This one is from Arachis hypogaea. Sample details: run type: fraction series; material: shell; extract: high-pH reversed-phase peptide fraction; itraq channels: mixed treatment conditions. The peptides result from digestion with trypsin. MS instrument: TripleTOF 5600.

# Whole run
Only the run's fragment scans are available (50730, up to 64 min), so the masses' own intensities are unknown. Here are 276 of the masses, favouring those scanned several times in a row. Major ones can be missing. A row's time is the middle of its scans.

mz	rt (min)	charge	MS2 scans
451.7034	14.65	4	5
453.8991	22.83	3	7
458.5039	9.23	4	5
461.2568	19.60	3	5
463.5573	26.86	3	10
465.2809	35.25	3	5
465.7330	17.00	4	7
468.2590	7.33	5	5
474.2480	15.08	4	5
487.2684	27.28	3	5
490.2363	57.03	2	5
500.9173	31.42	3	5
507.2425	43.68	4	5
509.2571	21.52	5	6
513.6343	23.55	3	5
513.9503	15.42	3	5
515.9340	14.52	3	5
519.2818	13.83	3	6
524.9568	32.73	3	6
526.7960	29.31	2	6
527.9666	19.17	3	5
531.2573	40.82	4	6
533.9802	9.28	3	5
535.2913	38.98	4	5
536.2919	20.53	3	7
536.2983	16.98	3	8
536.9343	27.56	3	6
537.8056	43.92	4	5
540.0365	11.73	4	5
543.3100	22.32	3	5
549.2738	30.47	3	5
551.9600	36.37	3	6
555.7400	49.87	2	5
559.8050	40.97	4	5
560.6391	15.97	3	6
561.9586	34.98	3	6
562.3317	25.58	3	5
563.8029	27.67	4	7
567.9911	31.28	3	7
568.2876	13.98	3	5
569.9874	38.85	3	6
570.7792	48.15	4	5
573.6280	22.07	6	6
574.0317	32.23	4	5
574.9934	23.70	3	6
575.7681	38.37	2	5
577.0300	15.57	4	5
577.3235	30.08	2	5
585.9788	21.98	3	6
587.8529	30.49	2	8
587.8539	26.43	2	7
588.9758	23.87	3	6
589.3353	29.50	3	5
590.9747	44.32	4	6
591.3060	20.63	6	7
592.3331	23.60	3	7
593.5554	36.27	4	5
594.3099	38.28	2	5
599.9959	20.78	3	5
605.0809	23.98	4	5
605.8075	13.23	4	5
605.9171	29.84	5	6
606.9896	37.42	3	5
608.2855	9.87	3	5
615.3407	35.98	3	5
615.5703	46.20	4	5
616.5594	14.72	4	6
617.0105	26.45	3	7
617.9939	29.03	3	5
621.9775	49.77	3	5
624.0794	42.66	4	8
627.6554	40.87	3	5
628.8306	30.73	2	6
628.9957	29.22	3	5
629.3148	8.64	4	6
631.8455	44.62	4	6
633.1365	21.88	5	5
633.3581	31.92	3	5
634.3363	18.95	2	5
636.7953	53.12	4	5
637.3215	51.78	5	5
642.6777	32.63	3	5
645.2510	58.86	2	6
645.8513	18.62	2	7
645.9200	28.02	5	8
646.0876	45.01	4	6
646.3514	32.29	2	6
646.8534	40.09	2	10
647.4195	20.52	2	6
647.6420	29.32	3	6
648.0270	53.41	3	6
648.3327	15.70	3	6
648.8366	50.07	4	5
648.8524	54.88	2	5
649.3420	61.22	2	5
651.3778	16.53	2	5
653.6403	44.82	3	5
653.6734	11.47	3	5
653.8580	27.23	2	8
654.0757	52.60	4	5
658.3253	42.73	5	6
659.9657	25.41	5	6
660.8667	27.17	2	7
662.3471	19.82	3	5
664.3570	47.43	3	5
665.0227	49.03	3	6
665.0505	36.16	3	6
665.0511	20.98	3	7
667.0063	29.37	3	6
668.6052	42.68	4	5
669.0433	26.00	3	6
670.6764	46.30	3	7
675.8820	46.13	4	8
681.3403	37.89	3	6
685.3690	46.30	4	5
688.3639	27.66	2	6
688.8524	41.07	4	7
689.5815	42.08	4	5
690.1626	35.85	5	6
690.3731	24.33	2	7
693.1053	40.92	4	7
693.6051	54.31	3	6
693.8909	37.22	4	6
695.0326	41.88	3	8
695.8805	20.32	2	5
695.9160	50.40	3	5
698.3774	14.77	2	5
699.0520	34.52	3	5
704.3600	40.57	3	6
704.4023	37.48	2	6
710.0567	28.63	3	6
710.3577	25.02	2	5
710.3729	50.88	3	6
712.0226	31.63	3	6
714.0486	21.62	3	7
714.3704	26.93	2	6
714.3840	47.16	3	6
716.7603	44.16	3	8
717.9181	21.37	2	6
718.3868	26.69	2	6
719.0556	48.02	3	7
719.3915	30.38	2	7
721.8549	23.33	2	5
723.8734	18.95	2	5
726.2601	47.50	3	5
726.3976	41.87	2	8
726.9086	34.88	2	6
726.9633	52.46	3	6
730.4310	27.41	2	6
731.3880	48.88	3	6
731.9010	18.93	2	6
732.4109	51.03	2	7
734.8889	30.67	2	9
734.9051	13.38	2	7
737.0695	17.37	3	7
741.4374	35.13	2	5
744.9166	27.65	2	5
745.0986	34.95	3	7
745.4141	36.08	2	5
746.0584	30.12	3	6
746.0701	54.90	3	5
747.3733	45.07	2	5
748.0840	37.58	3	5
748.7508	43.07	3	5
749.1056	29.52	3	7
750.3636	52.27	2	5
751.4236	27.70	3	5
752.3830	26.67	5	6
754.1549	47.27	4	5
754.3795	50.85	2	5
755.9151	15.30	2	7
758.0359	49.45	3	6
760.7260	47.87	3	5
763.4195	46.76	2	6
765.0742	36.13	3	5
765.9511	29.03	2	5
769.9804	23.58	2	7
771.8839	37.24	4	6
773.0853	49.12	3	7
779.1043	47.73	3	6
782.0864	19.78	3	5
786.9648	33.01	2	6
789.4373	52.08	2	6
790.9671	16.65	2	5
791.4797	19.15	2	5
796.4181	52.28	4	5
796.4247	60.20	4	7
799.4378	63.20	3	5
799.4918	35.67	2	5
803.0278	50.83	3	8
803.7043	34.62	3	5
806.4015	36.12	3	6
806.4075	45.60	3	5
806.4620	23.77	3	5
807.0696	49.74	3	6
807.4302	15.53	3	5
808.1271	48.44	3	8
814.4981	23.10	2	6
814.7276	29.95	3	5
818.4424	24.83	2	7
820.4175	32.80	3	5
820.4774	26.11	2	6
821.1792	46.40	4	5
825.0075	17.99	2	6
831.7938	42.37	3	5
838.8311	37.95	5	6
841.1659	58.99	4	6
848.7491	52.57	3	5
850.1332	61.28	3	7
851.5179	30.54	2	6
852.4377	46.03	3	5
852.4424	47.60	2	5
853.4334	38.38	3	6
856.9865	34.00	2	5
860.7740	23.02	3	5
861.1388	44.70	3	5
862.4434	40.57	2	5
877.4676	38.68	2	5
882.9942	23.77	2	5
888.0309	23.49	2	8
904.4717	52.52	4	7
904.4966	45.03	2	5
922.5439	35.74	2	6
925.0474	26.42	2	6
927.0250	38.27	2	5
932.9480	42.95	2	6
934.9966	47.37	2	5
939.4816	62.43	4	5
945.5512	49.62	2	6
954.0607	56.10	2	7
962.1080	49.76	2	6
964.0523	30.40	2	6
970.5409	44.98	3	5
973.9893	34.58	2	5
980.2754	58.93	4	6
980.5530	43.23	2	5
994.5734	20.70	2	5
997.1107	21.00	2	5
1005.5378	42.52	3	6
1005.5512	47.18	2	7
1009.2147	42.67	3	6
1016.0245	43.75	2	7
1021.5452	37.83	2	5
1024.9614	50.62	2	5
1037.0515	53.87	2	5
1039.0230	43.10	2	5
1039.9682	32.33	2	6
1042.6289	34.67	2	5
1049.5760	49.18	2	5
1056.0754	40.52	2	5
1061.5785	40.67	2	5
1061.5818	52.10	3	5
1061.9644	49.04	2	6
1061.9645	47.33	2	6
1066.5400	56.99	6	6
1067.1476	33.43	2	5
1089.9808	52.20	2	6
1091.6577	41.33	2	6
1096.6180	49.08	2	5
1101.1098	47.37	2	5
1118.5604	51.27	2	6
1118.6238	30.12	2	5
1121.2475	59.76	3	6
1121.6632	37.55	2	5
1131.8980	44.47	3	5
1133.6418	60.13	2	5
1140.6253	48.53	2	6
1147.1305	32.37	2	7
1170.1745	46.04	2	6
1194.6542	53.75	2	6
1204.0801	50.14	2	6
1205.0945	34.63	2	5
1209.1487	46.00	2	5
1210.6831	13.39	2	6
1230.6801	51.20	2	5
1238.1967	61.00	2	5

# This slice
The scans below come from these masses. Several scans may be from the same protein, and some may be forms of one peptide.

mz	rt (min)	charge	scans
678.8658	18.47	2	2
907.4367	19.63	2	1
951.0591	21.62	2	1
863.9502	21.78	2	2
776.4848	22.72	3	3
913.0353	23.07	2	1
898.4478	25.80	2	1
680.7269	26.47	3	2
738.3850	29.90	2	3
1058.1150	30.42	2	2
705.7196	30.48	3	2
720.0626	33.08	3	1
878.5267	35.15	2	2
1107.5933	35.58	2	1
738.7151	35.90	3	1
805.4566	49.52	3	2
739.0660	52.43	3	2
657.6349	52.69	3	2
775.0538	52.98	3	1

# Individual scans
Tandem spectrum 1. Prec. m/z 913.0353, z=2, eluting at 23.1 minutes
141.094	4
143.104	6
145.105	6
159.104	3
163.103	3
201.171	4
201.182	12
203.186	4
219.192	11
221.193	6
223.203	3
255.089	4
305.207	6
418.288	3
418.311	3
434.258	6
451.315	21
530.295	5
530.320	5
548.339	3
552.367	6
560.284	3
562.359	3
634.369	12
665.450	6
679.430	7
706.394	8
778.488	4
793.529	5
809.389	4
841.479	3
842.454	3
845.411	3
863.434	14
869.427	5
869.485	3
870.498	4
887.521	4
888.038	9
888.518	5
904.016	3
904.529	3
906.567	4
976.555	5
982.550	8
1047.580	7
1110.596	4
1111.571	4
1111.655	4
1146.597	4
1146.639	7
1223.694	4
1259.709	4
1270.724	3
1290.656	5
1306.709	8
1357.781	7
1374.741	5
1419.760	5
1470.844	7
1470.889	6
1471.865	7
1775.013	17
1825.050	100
Candidate: [+304.2054]-TIDNDIAVIDK[+304.2054]
P(correct): 99%
Peak assignments: 451.315: y_1 | 679.430: y_3 | 778.488: y_4 | 1306.709: y_9 | 634.369: b_3 | 863.434: b_5 | 1047.580: b_7 | 1146.639: b_8 | 1259.709: b_9 | 1374.741: b_10 | 548.339: y_2-H2O | 530.320: y_7-H2O^2 | 904.016: p-H2O^2 | 904.529: p-NH3^2 | 1825.050: p

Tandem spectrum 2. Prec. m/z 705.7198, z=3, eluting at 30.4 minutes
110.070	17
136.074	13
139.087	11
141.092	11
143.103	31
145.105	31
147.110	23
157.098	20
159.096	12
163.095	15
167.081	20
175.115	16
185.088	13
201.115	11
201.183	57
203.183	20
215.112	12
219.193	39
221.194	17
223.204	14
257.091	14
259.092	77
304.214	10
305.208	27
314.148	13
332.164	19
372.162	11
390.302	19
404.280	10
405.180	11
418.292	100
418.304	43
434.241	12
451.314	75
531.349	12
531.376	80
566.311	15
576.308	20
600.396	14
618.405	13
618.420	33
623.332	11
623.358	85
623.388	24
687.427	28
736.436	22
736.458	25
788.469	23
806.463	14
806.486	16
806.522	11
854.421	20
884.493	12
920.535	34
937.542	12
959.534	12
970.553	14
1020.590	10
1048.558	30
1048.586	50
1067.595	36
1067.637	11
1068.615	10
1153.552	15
Candidate: [+304.2054]-LLSSTNQPSFLGDK[+304.2054]
P(correct): 99%
Peak assignments: 451.314: y_1 | 623.358: y_3 | 736.436: y_4 | 970.553: y_6 | 1067.595: y_7 | 418.292: b_1 | 531.376: b_2 | 618.405: b_3 | 806.486: b_5 | 920.535: b_6 | 1048.586: b_7 | 600.396: b_3-H2O | 687.427: b_4-H2O | 788.469: b_5-H2O | 390.302: a_1 | 1020.590: a_7 | 305.208: intact tag

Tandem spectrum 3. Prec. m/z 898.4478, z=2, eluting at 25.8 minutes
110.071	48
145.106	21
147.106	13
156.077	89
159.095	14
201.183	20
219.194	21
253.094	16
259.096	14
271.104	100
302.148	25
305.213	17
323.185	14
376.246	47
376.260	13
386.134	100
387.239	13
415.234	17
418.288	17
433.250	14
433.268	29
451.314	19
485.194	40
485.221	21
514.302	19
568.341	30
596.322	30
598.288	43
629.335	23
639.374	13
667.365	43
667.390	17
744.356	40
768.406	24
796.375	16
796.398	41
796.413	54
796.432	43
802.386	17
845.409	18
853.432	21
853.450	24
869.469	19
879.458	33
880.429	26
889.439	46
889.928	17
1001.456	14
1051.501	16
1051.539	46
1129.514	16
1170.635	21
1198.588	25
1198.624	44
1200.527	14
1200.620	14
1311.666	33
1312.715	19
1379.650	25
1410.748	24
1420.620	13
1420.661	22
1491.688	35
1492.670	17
Candidate: [+304.2054]-AGYAETPGFLVDDH
P(correct): 99%
Peak assignments: 156.077: y_1 | 271.104: y_2 | 386.134: y_3 | 485.194: y_4 | 598.288: y_5 | 802.386: y_7 | 1129.514: y_10 | 1420.620: y_13 | 376.246: b_1 | 433.268: b_2 | 667.365: b_4 | 796.413: b_5 | 1051.539: b_8 | 1198.588: b_9 | 1311.666: b_10 | 1410.748: b_11 | 253.094: y_2-H2O | 879.458: b_6-H2O | 568.341: a_3 | 639.374: a_4 | 889.439: p-H2O^2 | 889.928: p-NH3^2 | 302.148: int(PGF) | 415.234: int(PGFL) | 514.302: int(PGFLV) | 110.071: imm. H | 305.213: intact tag

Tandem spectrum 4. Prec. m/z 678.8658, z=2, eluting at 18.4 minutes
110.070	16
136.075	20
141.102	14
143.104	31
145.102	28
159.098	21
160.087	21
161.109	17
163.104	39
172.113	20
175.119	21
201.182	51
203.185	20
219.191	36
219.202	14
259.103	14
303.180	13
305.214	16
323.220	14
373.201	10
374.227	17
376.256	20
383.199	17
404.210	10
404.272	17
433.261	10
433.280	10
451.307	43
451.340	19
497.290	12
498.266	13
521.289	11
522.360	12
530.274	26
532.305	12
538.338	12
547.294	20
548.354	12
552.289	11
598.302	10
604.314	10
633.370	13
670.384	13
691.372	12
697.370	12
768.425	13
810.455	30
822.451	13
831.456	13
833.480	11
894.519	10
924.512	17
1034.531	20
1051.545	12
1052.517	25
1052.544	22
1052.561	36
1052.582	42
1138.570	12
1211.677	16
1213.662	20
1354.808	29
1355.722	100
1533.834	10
Candidate: [+304.2054]-QTYIPFQR
P(correct): 90%
Peak assignments: 175.119: y_1 | 303.180: y_2 | 547.294: y_4 | 924.512: y_7 | 697.370: b_3 | 810.455: b_4 | 530.274: y_4-NH3 | 136.075: imm. Y | 305.214: intact tag

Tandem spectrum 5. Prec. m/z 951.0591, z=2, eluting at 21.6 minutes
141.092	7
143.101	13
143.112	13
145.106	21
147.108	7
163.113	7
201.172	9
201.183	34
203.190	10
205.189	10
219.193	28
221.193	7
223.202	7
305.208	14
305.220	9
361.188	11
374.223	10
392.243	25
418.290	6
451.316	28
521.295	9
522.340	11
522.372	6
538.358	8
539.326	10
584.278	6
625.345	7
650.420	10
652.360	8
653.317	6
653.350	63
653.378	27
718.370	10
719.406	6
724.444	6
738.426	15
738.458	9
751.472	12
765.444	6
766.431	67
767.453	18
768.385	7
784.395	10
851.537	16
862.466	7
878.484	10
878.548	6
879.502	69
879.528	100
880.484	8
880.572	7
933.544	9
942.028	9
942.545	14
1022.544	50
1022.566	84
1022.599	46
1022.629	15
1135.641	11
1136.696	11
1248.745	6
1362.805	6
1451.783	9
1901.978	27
Candidate: unassigned

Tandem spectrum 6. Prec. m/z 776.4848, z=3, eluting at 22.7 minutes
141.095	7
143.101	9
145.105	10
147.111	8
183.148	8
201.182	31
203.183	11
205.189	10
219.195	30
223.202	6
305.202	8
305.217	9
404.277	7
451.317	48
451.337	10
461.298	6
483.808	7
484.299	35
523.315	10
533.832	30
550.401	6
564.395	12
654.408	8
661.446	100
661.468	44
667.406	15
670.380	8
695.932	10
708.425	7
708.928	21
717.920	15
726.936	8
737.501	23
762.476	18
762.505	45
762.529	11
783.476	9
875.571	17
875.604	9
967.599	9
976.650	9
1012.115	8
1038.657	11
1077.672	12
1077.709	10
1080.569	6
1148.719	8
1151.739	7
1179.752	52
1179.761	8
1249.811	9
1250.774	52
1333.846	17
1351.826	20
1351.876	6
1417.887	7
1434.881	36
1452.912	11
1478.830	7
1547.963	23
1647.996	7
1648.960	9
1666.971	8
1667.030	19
Candidate: [+304.2054]-K[+304.2054]TEVLATTITPLK[+304.2054]
P(correct): 99%
Peak assignments: 451.317: y_1 | 564.395: y_2 | 661.446: y_3 | 762.505: y_4 | 875.571: y_5 | 976.650: y_6 | 1077.672: y_7 | 1148.719: y_8 | 737.501: b_1 | 967.599: b_3 | 484.299: b_3^2 | 533.832: b_4^2 | 1179.752: b_5 | 1250.774: b_6 | 1351.826: b_7 | 1452.912: b_8 | 726.936: b_8^2 | 783.476: b_9^2 | 1667.030: b_10 | 1333.846: b_7-H2O | 667.406: b_7-H2O^2 | 1434.881: b_8-H2O | 1547.963: b_9-H2O | 1648.960: b_10-H2O

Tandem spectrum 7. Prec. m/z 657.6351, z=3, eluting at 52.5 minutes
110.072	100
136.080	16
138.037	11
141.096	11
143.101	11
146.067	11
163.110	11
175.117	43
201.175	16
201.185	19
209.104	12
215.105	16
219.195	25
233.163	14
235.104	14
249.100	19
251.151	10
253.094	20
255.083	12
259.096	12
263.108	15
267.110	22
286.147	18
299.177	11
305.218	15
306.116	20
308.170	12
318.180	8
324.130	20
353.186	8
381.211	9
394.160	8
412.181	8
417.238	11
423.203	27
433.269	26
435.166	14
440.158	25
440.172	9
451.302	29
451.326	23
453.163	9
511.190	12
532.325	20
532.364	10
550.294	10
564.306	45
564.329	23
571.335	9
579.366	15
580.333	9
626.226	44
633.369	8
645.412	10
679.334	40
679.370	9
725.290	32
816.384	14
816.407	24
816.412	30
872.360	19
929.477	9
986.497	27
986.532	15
Candidate: [+42.0106]-MEHADVFLGLHDFLER
P(correct): 99%
Peak assignments: 175.117: y_1 | 417.238: y_3 | 564.306: y_4 | 679.334: y_5 | 816.407: y_6 | 929.477: y_7 | 986.497: y_8 | 550.294: y_9^2 | 440.158: b_3 | 511.190: b_4 | 626.226: b_5 | 725.290: b_6 | 872.360: b_7 | 286.147: y_2-H2O | 308.170: int(GLH) | 318.180: int(FLG) | 324.130: int(HAD) | 110.072: imm. H

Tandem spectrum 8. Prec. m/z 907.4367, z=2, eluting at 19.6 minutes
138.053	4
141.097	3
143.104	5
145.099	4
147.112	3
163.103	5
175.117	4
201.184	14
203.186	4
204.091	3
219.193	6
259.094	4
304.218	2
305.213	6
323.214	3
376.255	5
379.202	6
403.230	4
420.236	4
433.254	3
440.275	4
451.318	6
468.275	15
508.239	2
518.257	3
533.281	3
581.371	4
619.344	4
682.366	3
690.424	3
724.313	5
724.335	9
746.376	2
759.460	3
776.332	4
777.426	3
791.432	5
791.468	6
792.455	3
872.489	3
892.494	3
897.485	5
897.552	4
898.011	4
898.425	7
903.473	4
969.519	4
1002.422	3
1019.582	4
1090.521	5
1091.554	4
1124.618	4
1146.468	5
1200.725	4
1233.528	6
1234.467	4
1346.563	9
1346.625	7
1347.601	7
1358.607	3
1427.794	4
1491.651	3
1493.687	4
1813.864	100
Candidate: [+304.2054]-YISGSYDSEEGFR
P(correct): 99%
Peak assignments: 175.117: y_1 | 379.202: y_3 | 724.335: y_6 | 1002.422: y_8 | 1146.468: y_10 | 1346.563: y_12 | 468.275: b_1 | 581.371: b_2 | 1090.521: b_7 | 440.275: a_1 | 898.425: p-H2O^2 | 305.213: intact tag

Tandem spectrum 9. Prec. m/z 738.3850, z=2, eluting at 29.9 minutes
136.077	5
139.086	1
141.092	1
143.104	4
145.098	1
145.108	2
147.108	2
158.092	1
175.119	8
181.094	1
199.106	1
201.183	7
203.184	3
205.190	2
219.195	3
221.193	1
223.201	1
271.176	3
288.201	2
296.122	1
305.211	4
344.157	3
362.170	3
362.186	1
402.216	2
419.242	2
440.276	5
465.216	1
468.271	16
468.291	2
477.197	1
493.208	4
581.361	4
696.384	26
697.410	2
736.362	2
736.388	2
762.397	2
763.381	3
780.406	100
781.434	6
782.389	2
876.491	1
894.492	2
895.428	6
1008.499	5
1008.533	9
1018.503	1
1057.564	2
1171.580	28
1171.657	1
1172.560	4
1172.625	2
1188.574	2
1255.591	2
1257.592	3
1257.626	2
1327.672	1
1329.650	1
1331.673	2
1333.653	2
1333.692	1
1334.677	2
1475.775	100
Candidate: [+304.2054]-YIDPTYMIR
P(correct): 99%
Peak assignments: 175.119: y_1 | 288.201: y_2 | 419.242: y_3 | 780.406: y_6 | 895.428: y_7 | 1008.533: y_8 | 468.271: b_1 | 581.361: b_2 | 696.384: b_3 | 894.492: b_5 | 1057.564: b_6 | 1188.574: b_7 | 158.092: y_1-NH3 | 271.176: y_2-NH3 | 402.216: y_3-NH3 | 762.397: y_6-H2O | 763.381: y_6-NH3 | 876.491: b_5-H2O | 440.276: a_1 | 1475.775: p | 199.106: int(PT) | 344.157: int(PTY-H2O) | 362.170: int(PTY) | 477.197: int(DPTY) | 493.208: int(PTYM) | 136.077: imm. Y | 305.211: intact tag

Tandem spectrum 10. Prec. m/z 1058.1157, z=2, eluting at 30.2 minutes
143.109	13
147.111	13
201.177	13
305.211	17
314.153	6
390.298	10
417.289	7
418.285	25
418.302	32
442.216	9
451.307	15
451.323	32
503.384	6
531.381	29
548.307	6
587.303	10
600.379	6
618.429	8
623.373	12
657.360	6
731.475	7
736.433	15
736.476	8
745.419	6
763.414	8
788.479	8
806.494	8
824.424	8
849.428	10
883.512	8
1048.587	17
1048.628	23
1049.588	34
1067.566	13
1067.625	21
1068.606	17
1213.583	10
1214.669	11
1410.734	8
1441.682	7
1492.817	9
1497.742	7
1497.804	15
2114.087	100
Same neutral mass as scan 2, at another charge and at about the same time. Shared peaks include scan 2's b_1, b_2, b_5, b_7, y_1 and y_3.
Candidate: [+304.2054]-LLSSTNQPSFLGDK[+304.2054]
P(correct): 99%
Peak assignments: 451.323: y_1 | 623.373: y_3 | 883.512: y_5 | 1067.625: y_7 | 1410.734: y_10 | 1497.804: y_11 | 418.302: b_1 | 531.381: b_2 | 806.494: b_5 | 1048.587: b_7 | 1492.817: b_11 | 788.479: b_5-H2O | 1214.669: b_9-H2O | 390.298: a_1 | 503.384: a_2 | 1049.588: p-NH3^2 | 305.211: intact tag

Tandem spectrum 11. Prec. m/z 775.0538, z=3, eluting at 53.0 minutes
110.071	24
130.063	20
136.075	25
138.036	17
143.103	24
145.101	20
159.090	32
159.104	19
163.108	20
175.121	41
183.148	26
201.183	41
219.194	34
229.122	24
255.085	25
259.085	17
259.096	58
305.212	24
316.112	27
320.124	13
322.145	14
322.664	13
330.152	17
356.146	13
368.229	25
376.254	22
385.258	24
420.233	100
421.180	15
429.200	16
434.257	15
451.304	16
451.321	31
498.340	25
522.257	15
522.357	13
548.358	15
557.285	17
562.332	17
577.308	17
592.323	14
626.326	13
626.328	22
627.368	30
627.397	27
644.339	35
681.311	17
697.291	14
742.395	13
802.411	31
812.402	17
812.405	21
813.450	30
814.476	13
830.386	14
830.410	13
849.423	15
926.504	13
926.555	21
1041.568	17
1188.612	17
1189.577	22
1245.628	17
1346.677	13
Candidate: [+304.2054]-DHSWFTGFDIADELPIR
P(correct): 99%
Peak assignments: 175.121: y_1 | 385.258: y_3 | 498.340: y_4 | 742.395: y_6 | 813.450: y_7 | 1041.568: y_9 | 1188.612: y_10 | 1245.628: y_11 | 1346.677: y_12 | 420.233: b_1 | 644.339: b_3 | 322.664: b_3^2 | 830.410: b_4 | 368.229: y_3-NH3 | 626.326: b_3-H2O | 812.402: b_4-H2O | 802.411: a_4 | 316.112: int(ADE) | 320.124: int(GFD) | 429.200: int(IADE) | 110.071: imm. H | 159.090: imm. W | 305.212: intact tag

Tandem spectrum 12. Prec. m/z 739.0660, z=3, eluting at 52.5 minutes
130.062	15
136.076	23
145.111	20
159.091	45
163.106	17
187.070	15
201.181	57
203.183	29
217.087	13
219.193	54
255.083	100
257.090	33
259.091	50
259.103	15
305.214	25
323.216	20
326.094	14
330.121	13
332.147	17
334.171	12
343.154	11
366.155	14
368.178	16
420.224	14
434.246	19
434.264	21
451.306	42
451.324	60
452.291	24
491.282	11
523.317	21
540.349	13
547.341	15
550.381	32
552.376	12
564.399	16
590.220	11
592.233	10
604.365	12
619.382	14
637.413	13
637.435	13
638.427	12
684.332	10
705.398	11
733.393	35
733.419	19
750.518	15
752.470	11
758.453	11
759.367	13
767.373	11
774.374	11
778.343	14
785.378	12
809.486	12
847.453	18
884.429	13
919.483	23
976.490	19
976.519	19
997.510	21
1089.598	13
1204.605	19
Candidate: [+304.2054]-ELGEWGLDNFLSVK[+304.2054]
P(correct): 99%
Peak assignments: 451.324: y_1 | 550.381: y_2 | 637.413: y_3 | 547.341: b_2 | 604.365: b_3 | 733.393: b_4 | 919.483: b_5 | 976.490: b_6 | 1089.598: b_7 | 1204.605: b_8 | 159.091: imm. W | 305.214: intact tag

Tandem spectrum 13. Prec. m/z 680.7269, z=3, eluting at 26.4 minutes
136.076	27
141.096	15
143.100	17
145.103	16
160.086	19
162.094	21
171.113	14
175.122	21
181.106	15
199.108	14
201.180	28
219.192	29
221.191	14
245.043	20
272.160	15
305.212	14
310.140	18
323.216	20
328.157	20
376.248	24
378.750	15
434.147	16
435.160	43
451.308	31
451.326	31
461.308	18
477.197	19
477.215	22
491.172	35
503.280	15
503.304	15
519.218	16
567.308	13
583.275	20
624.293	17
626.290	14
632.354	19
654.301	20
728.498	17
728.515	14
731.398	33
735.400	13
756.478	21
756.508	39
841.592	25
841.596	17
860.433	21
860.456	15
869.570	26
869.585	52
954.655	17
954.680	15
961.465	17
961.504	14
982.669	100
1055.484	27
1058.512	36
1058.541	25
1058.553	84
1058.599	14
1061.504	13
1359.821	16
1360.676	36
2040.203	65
Candidate: [+304.2054]-RPVVLLPTEVELQSR
P(correct): 99%
Peak assignments: 175.122: y_1 | 731.398: y_6 | 860.456: y_7 | 961.504: y_8 | 1058.553: y_9 | 461.308: b_1 | 756.508: b_4 | 378.750: b_4^2 | 869.585: b_5 | 982.669: b_6 | 841.592: a_5 | 954.680: a_6 | 2040.203: p | 305.212: intact tag

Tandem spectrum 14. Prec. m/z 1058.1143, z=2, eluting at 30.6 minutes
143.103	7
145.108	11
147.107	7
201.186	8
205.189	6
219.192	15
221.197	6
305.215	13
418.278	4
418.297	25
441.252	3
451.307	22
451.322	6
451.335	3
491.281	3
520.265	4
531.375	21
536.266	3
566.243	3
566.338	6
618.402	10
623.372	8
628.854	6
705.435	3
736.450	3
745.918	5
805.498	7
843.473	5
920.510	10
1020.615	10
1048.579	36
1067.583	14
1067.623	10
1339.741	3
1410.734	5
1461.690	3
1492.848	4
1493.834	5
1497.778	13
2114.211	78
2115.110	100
Same precursor as scan 10 and at about the same time. Recurring here: that scan's b_2, b_7, b_11, y_1, y_3, y_7, y_10 and y_11.
Candidate: [+304.2054]-LLSSTNQPSFLGDK[+304.2054]
P(correct): 99%
Peak assignments: 451.322: y_1 | 566.338: y_2 | 623.372: y_3 | 736.450: y_4 | 1067.623: y_7 | 1410.734: y_10 | 1497.778: y_11 | 418.297: b_1 | 531.375: b_2 | 618.402: b_3 | 705.435: b_4 | 1048.579: b_7 | 1492.848: b_11

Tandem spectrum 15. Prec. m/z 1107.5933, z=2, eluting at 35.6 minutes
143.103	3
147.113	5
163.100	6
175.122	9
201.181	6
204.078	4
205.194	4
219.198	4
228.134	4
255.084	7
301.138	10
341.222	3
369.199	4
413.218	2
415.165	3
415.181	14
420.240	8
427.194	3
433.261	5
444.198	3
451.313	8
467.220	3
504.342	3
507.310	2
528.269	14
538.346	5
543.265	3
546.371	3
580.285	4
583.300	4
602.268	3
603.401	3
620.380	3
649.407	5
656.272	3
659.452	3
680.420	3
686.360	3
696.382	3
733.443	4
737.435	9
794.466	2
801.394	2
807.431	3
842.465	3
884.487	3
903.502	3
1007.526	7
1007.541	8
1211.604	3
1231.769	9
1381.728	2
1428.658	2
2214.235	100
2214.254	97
Candidate: [+304.2054]-DYIHVMDLADGHIAALR
P(correct): 90%
Peak assignments: 175.122: y_1 | 680.420: y_6 | 737.435: y_7 | 1381.728: y_13 | 420.240: b_1 | 583.300: b_2 | 696.382: b_3 | 807.431: y_15-H2O^2

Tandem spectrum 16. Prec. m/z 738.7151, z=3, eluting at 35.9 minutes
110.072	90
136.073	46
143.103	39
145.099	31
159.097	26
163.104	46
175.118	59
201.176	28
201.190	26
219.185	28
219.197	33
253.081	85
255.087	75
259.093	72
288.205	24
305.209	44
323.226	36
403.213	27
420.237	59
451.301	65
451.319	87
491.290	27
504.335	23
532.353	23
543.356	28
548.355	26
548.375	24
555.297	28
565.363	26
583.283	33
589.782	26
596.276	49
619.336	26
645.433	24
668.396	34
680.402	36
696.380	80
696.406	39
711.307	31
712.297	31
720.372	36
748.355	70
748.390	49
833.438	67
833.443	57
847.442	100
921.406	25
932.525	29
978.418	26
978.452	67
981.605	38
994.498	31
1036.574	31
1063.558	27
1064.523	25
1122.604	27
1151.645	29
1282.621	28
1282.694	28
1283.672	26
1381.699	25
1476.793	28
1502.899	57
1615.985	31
The same neutral mass as scan 15, at another charge and at about the same time. Recurring here: that scan's b_1, b_3, y_1 and y_13.
Candidate: [+304.2054]-DYIHVMDLADGHIAALR
P(correct): 99%
Peak assignments: 175.118: y_1 | 288.205: y_2 | 543.356: y_5 | 1036.574: y_10 | 1381.699: y_13 | 420.237: b_1 | 696.380: b_3 | 833.443: b_4 | 932.525: b_5 | 1063.558: b_6 | 589.782: b_7^2 | 555.297: a_2 | 668.396: a_3 | 110.072: imm. H | 136.073: imm. Y | 305.209: intact tag

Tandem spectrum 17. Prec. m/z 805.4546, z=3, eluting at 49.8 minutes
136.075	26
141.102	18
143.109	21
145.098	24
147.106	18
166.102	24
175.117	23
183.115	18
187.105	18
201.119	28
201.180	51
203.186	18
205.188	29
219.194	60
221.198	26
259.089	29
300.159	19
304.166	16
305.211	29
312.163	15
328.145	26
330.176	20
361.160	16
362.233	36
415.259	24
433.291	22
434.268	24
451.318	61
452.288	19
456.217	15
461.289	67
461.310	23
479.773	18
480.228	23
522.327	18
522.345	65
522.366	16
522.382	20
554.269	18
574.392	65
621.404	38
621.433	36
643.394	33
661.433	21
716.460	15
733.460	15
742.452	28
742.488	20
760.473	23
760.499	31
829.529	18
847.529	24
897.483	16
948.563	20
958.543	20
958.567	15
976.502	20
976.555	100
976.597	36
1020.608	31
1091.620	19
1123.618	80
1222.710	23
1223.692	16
Candidate: [+304.2054]-GVLSVSEFVTAGDNLVAK[+304.2054]
P(correct): 99%
Peak assignments: 451.318: y_1 | 522.345: y_2 | 621.433: y_3 | 1020.608: y_7 | 1091.620: y_8 | 362.233: b_1 | 461.310: b_2 | 574.392: b_3 | 661.433: b_4 | 760.499: b_5 | 847.529: b_6 | 976.555: b_7 | 1123.618: b_8 | 1222.710: b_9 | 742.488: b_5-H2O | 829.529: b_6-H2O | 958.543: b_7-H2O

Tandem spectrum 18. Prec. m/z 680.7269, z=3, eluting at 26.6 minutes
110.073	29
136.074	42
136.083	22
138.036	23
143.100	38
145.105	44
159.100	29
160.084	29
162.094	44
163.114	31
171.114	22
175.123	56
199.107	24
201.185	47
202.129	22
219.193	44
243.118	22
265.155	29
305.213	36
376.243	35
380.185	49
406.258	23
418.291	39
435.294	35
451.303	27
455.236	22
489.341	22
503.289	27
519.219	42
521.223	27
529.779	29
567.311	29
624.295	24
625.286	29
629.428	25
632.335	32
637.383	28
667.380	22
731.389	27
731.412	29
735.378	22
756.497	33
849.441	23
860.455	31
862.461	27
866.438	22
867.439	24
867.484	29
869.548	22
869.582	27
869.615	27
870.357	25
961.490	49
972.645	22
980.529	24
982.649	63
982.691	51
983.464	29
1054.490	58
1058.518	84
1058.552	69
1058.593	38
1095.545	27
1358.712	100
The same precursor as scan 13 and at about the same time. The peaks in common include scan 13's b_4, b_5, y_6, y_7, y_8 and y_9.
Candidate: [+304.2054]-RPVVLLPTEVELQSR
P(correct): 99%
Peak assignments: 503.289: y_4 | 632.335: y_5 | 731.412: y_6 | 860.455: y_7 | 961.490: y_8 | 1058.552: y_9 | 529.779: y_9^2 | 756.497: b_4 | 869.582: b_5 | 435.294: b_5^2 | 629.428: a_3 | 305.213: intact tag

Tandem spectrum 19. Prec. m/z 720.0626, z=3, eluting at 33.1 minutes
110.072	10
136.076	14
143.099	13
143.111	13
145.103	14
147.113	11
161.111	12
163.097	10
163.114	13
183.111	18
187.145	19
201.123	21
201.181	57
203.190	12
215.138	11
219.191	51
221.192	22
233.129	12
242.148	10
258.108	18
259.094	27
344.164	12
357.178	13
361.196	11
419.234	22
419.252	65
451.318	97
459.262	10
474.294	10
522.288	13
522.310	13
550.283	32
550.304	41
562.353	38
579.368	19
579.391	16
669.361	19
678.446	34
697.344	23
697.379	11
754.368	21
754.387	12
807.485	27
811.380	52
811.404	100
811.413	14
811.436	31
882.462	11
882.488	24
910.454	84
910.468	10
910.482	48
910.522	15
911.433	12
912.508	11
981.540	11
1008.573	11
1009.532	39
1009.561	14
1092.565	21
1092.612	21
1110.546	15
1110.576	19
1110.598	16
Candidate: [+304.2054]-NMFGGVVTLQEVQK[+304.2054]
P(correct): 99%
Peak assignments: 451.318: y_1 | 579.368: y_2 | 678.446: y_3 | 807.485: y_4 | 419.252: b_1 | 550.304: b_2 | 754.387: b_4 | 811.404: b_5 | 910.482: b_6 | 1009.532: b_7 | 1110.598: b_8 | 562.353: y_2-NH3 | 1092.565: b_8-H2O | 522.310: a_2 | 669.361: a_3 | 357.178: int(QEV)

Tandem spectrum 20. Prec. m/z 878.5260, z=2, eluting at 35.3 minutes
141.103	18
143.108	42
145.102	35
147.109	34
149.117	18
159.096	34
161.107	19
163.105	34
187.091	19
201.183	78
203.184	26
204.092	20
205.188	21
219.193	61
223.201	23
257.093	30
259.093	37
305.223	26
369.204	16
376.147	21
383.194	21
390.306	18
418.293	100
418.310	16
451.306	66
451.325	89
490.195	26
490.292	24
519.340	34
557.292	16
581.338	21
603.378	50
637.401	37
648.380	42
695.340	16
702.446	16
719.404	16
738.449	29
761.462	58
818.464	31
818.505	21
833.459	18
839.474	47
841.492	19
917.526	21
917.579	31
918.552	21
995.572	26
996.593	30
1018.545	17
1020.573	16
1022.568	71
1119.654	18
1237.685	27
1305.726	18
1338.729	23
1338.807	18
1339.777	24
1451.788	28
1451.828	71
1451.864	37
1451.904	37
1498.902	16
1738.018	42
Candidate: [+304.2054]-LTELGVTTWK[+304.2054]
P(correct): 99%
Peak assignments: 451.325: y_1 | 637.401: y_2 | 738.449: y_3 | 839.474: y_4 | 995.572: y_6 | 1237.685: y_8 | 1338.729: y_9 | 418.293: b_1 | 519.340: b_2 | 648.380: b_3 | 761.462: b_4 | 818.505: b_5 | 917.579: b_6 | 1119.654: b_8 | 1305.726: b_9 | 390.306: a_1

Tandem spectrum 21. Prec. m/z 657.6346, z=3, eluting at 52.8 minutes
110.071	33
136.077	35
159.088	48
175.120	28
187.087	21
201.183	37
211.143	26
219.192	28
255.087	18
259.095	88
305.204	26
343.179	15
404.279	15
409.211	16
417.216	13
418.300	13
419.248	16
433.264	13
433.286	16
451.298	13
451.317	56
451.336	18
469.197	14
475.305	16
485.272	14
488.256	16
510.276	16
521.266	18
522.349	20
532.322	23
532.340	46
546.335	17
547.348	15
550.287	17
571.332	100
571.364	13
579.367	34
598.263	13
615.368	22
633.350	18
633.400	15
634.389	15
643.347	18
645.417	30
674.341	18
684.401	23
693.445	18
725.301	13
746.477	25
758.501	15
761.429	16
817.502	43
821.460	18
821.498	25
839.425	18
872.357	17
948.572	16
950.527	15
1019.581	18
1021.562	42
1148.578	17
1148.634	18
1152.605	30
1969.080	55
Same precursor as scan 7 and at about the same time. Shared peaks include scan 7's b_6, b_7 and y_1.
Candidate: [+42.0106]-MEHADVFLGLHDFLER
P(correct): 60%
Peak assignments: 175.120: y_1 | 725.301: b_6 | 872.357: b_7 | 110.071: imm. H

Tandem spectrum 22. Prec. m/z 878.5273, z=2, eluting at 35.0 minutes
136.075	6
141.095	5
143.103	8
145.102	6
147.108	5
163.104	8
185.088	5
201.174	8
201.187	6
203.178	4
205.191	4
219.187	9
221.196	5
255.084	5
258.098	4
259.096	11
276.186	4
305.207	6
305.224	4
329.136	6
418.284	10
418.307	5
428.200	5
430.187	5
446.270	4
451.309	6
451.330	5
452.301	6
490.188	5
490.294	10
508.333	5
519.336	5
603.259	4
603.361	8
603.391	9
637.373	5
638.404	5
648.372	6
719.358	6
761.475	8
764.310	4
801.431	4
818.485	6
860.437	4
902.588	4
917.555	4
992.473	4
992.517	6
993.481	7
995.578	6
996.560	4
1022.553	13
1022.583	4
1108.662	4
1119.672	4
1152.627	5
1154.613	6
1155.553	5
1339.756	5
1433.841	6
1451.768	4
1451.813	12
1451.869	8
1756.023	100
Same precursor as scan 20 and at about the same time. The peaks in common include scan 20's b_2, b_3, b_4, b_8 and y_6.
Candidate: [+304.2054]-LTELGVTTWK[+304.2054]
P(correct): 90%
Peak assignments: 451.309: y_1 | 995.578: y_6 | 1108.662: y_7 | 519.336: b_2 | 648.372: b_3 | 761.475: b_4 | 818.485: b_5 | 917.555: b_6 | 1119.672: b_8

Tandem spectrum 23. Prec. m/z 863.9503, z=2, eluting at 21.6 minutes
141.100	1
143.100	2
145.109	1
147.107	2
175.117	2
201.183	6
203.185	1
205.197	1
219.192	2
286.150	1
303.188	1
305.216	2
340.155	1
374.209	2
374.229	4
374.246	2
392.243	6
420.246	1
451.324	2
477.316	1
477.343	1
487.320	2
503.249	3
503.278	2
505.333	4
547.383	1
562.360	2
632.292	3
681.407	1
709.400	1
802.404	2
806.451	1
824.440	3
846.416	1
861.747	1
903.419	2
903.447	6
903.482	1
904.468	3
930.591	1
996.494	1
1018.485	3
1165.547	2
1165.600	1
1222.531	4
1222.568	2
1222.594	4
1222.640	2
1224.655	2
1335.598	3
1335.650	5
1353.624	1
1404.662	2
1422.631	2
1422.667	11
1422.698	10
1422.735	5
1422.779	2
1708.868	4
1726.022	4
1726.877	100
Candidate: [+304.2054]-SIGFDTAVEEAQR
P(correct): 99%
Peak assignments: 175.117: y_1 | 374.209: y_3 | 503.249: y_4 | 632.292: y_5 | 802.404: y_7 | 903.447: y_8 | 1018.485: y_9 | 1165.547: y_10 | 1222.568: y_11 | 1335.650: y_12 | 392.243: b_1 | 505.333: b_2 | 562.360: b_3 | 824.440: b_5 | 1224.655: b_9 | 286.150: y_2-NH3 | 487.320: b_2-H2O | 477.343: a_2 | 1726.877: p

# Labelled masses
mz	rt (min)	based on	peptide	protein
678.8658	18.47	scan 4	[+304.2054]-QTYIPFQR	PFK
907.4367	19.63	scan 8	[+304.2054]-YISGSYDSEEGFR	Glucose-6-phosphate 1-dehydrogenase (A0A445AD74)
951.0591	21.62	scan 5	not assigned	-
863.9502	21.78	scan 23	[+304.2054]-SIGFDTAVEEAQR	a variant or close relative of PFK
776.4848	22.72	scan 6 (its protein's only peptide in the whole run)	[+304.2054]-K[+304.2054]TEVLATTITPLK[+304.2054]	proteasome endopeptidase complex (A0A445D336) (rests on one peptide)
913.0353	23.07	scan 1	[+304.2054]-TIDNDIAVIDK[+304.2054]	a variant or close relative of PFK
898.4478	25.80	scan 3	[+304.2054]-AGYAETPGFLVDDH	Glucose-6-phosphate 1-dehydrogenase (A0A445AD74)
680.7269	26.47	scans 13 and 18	[+304.2054]-RPVVLLPTEVELQSR	ATP-grasp domain-containing protein (A0A444ZKC8)
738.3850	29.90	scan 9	[+304.2054]-YIDPTYMIR	PFK
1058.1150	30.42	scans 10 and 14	[+304.2054]-LLSSTNQPSFLGDK[+304.2054]	a variant or close relative of PFK
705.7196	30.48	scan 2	[+304.2054]-LLSSTNQPSFLGDK[+304.2054]	a variant or close relative of PFK
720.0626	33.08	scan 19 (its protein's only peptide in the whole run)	[+304.2054]-NMFGGVVTLQEVQK[+304.2054]	Pectin acetylesterase (A0A445CMZ4) (rests on one peptide)
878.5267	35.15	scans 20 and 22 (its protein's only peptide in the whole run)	[+304.2054]-LTELGVTTWK[+304.2054]	(S)-ureidoglycine aminohydrolase cupin domain-containing protein (A0A445D4R0) (rests on one peptide)
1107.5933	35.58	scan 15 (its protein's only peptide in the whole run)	[+304.2054]-DYIHVMDLADGHIAALR	UDP-glucose 4-epimerase (A0A445DTQ4) (rests on one peptide)
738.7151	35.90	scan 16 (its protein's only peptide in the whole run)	[+304.2054]-DYIHVMDLADGHIAALR	UDP-glucose 4-epimerase (A0A445DTQ4) (rests on one peptide)
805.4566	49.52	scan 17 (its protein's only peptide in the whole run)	[+304.2054]-GVLSVSEFVTAGDNLVAK[+304.2054]	Uncharacterized protein (A0A445AL29) (rests on one peptide)
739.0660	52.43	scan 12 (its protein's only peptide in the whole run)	[+304.2054]-ELGEWGLDNFLSVK[+304.2054]	aminobutyraldehyde dehydrogenase (A0A444Z2N9) (rests on one peptide)
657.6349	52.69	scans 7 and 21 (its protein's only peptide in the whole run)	[+42.0106]-MEHADVFLGLHDFLER	VPS9 domain-containing protein (A0A445C9P4) (rests on one peptide)
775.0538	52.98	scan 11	[+304.2054]-DHSWFTGFDIADELPIR	ATP-grasp domain-containing protein (A0A444ZKC8)

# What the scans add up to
- Scans 1, 2, 4, 9, 10, 14 and 23: 5 peptides of ATP-dependent 6-phosphofructokinase (PFK, A0A445BU22) or of its close relatives.
- Scans 3 and 8: 2 peptides of Glucose-6-phosphate 1-dehydrogenase (Ahy_B02g057888, A0A445AD74). These scans cover residues 96-108 and 496-509 of its 509 residues.
- Scans 11, 13 and 18: 2 peptides of ATP-grasp domain-containing protein (Ahy_B04g071272, A0A444ZKC8). These scans cover residues 327-341 and 615-631 of its 963 residues.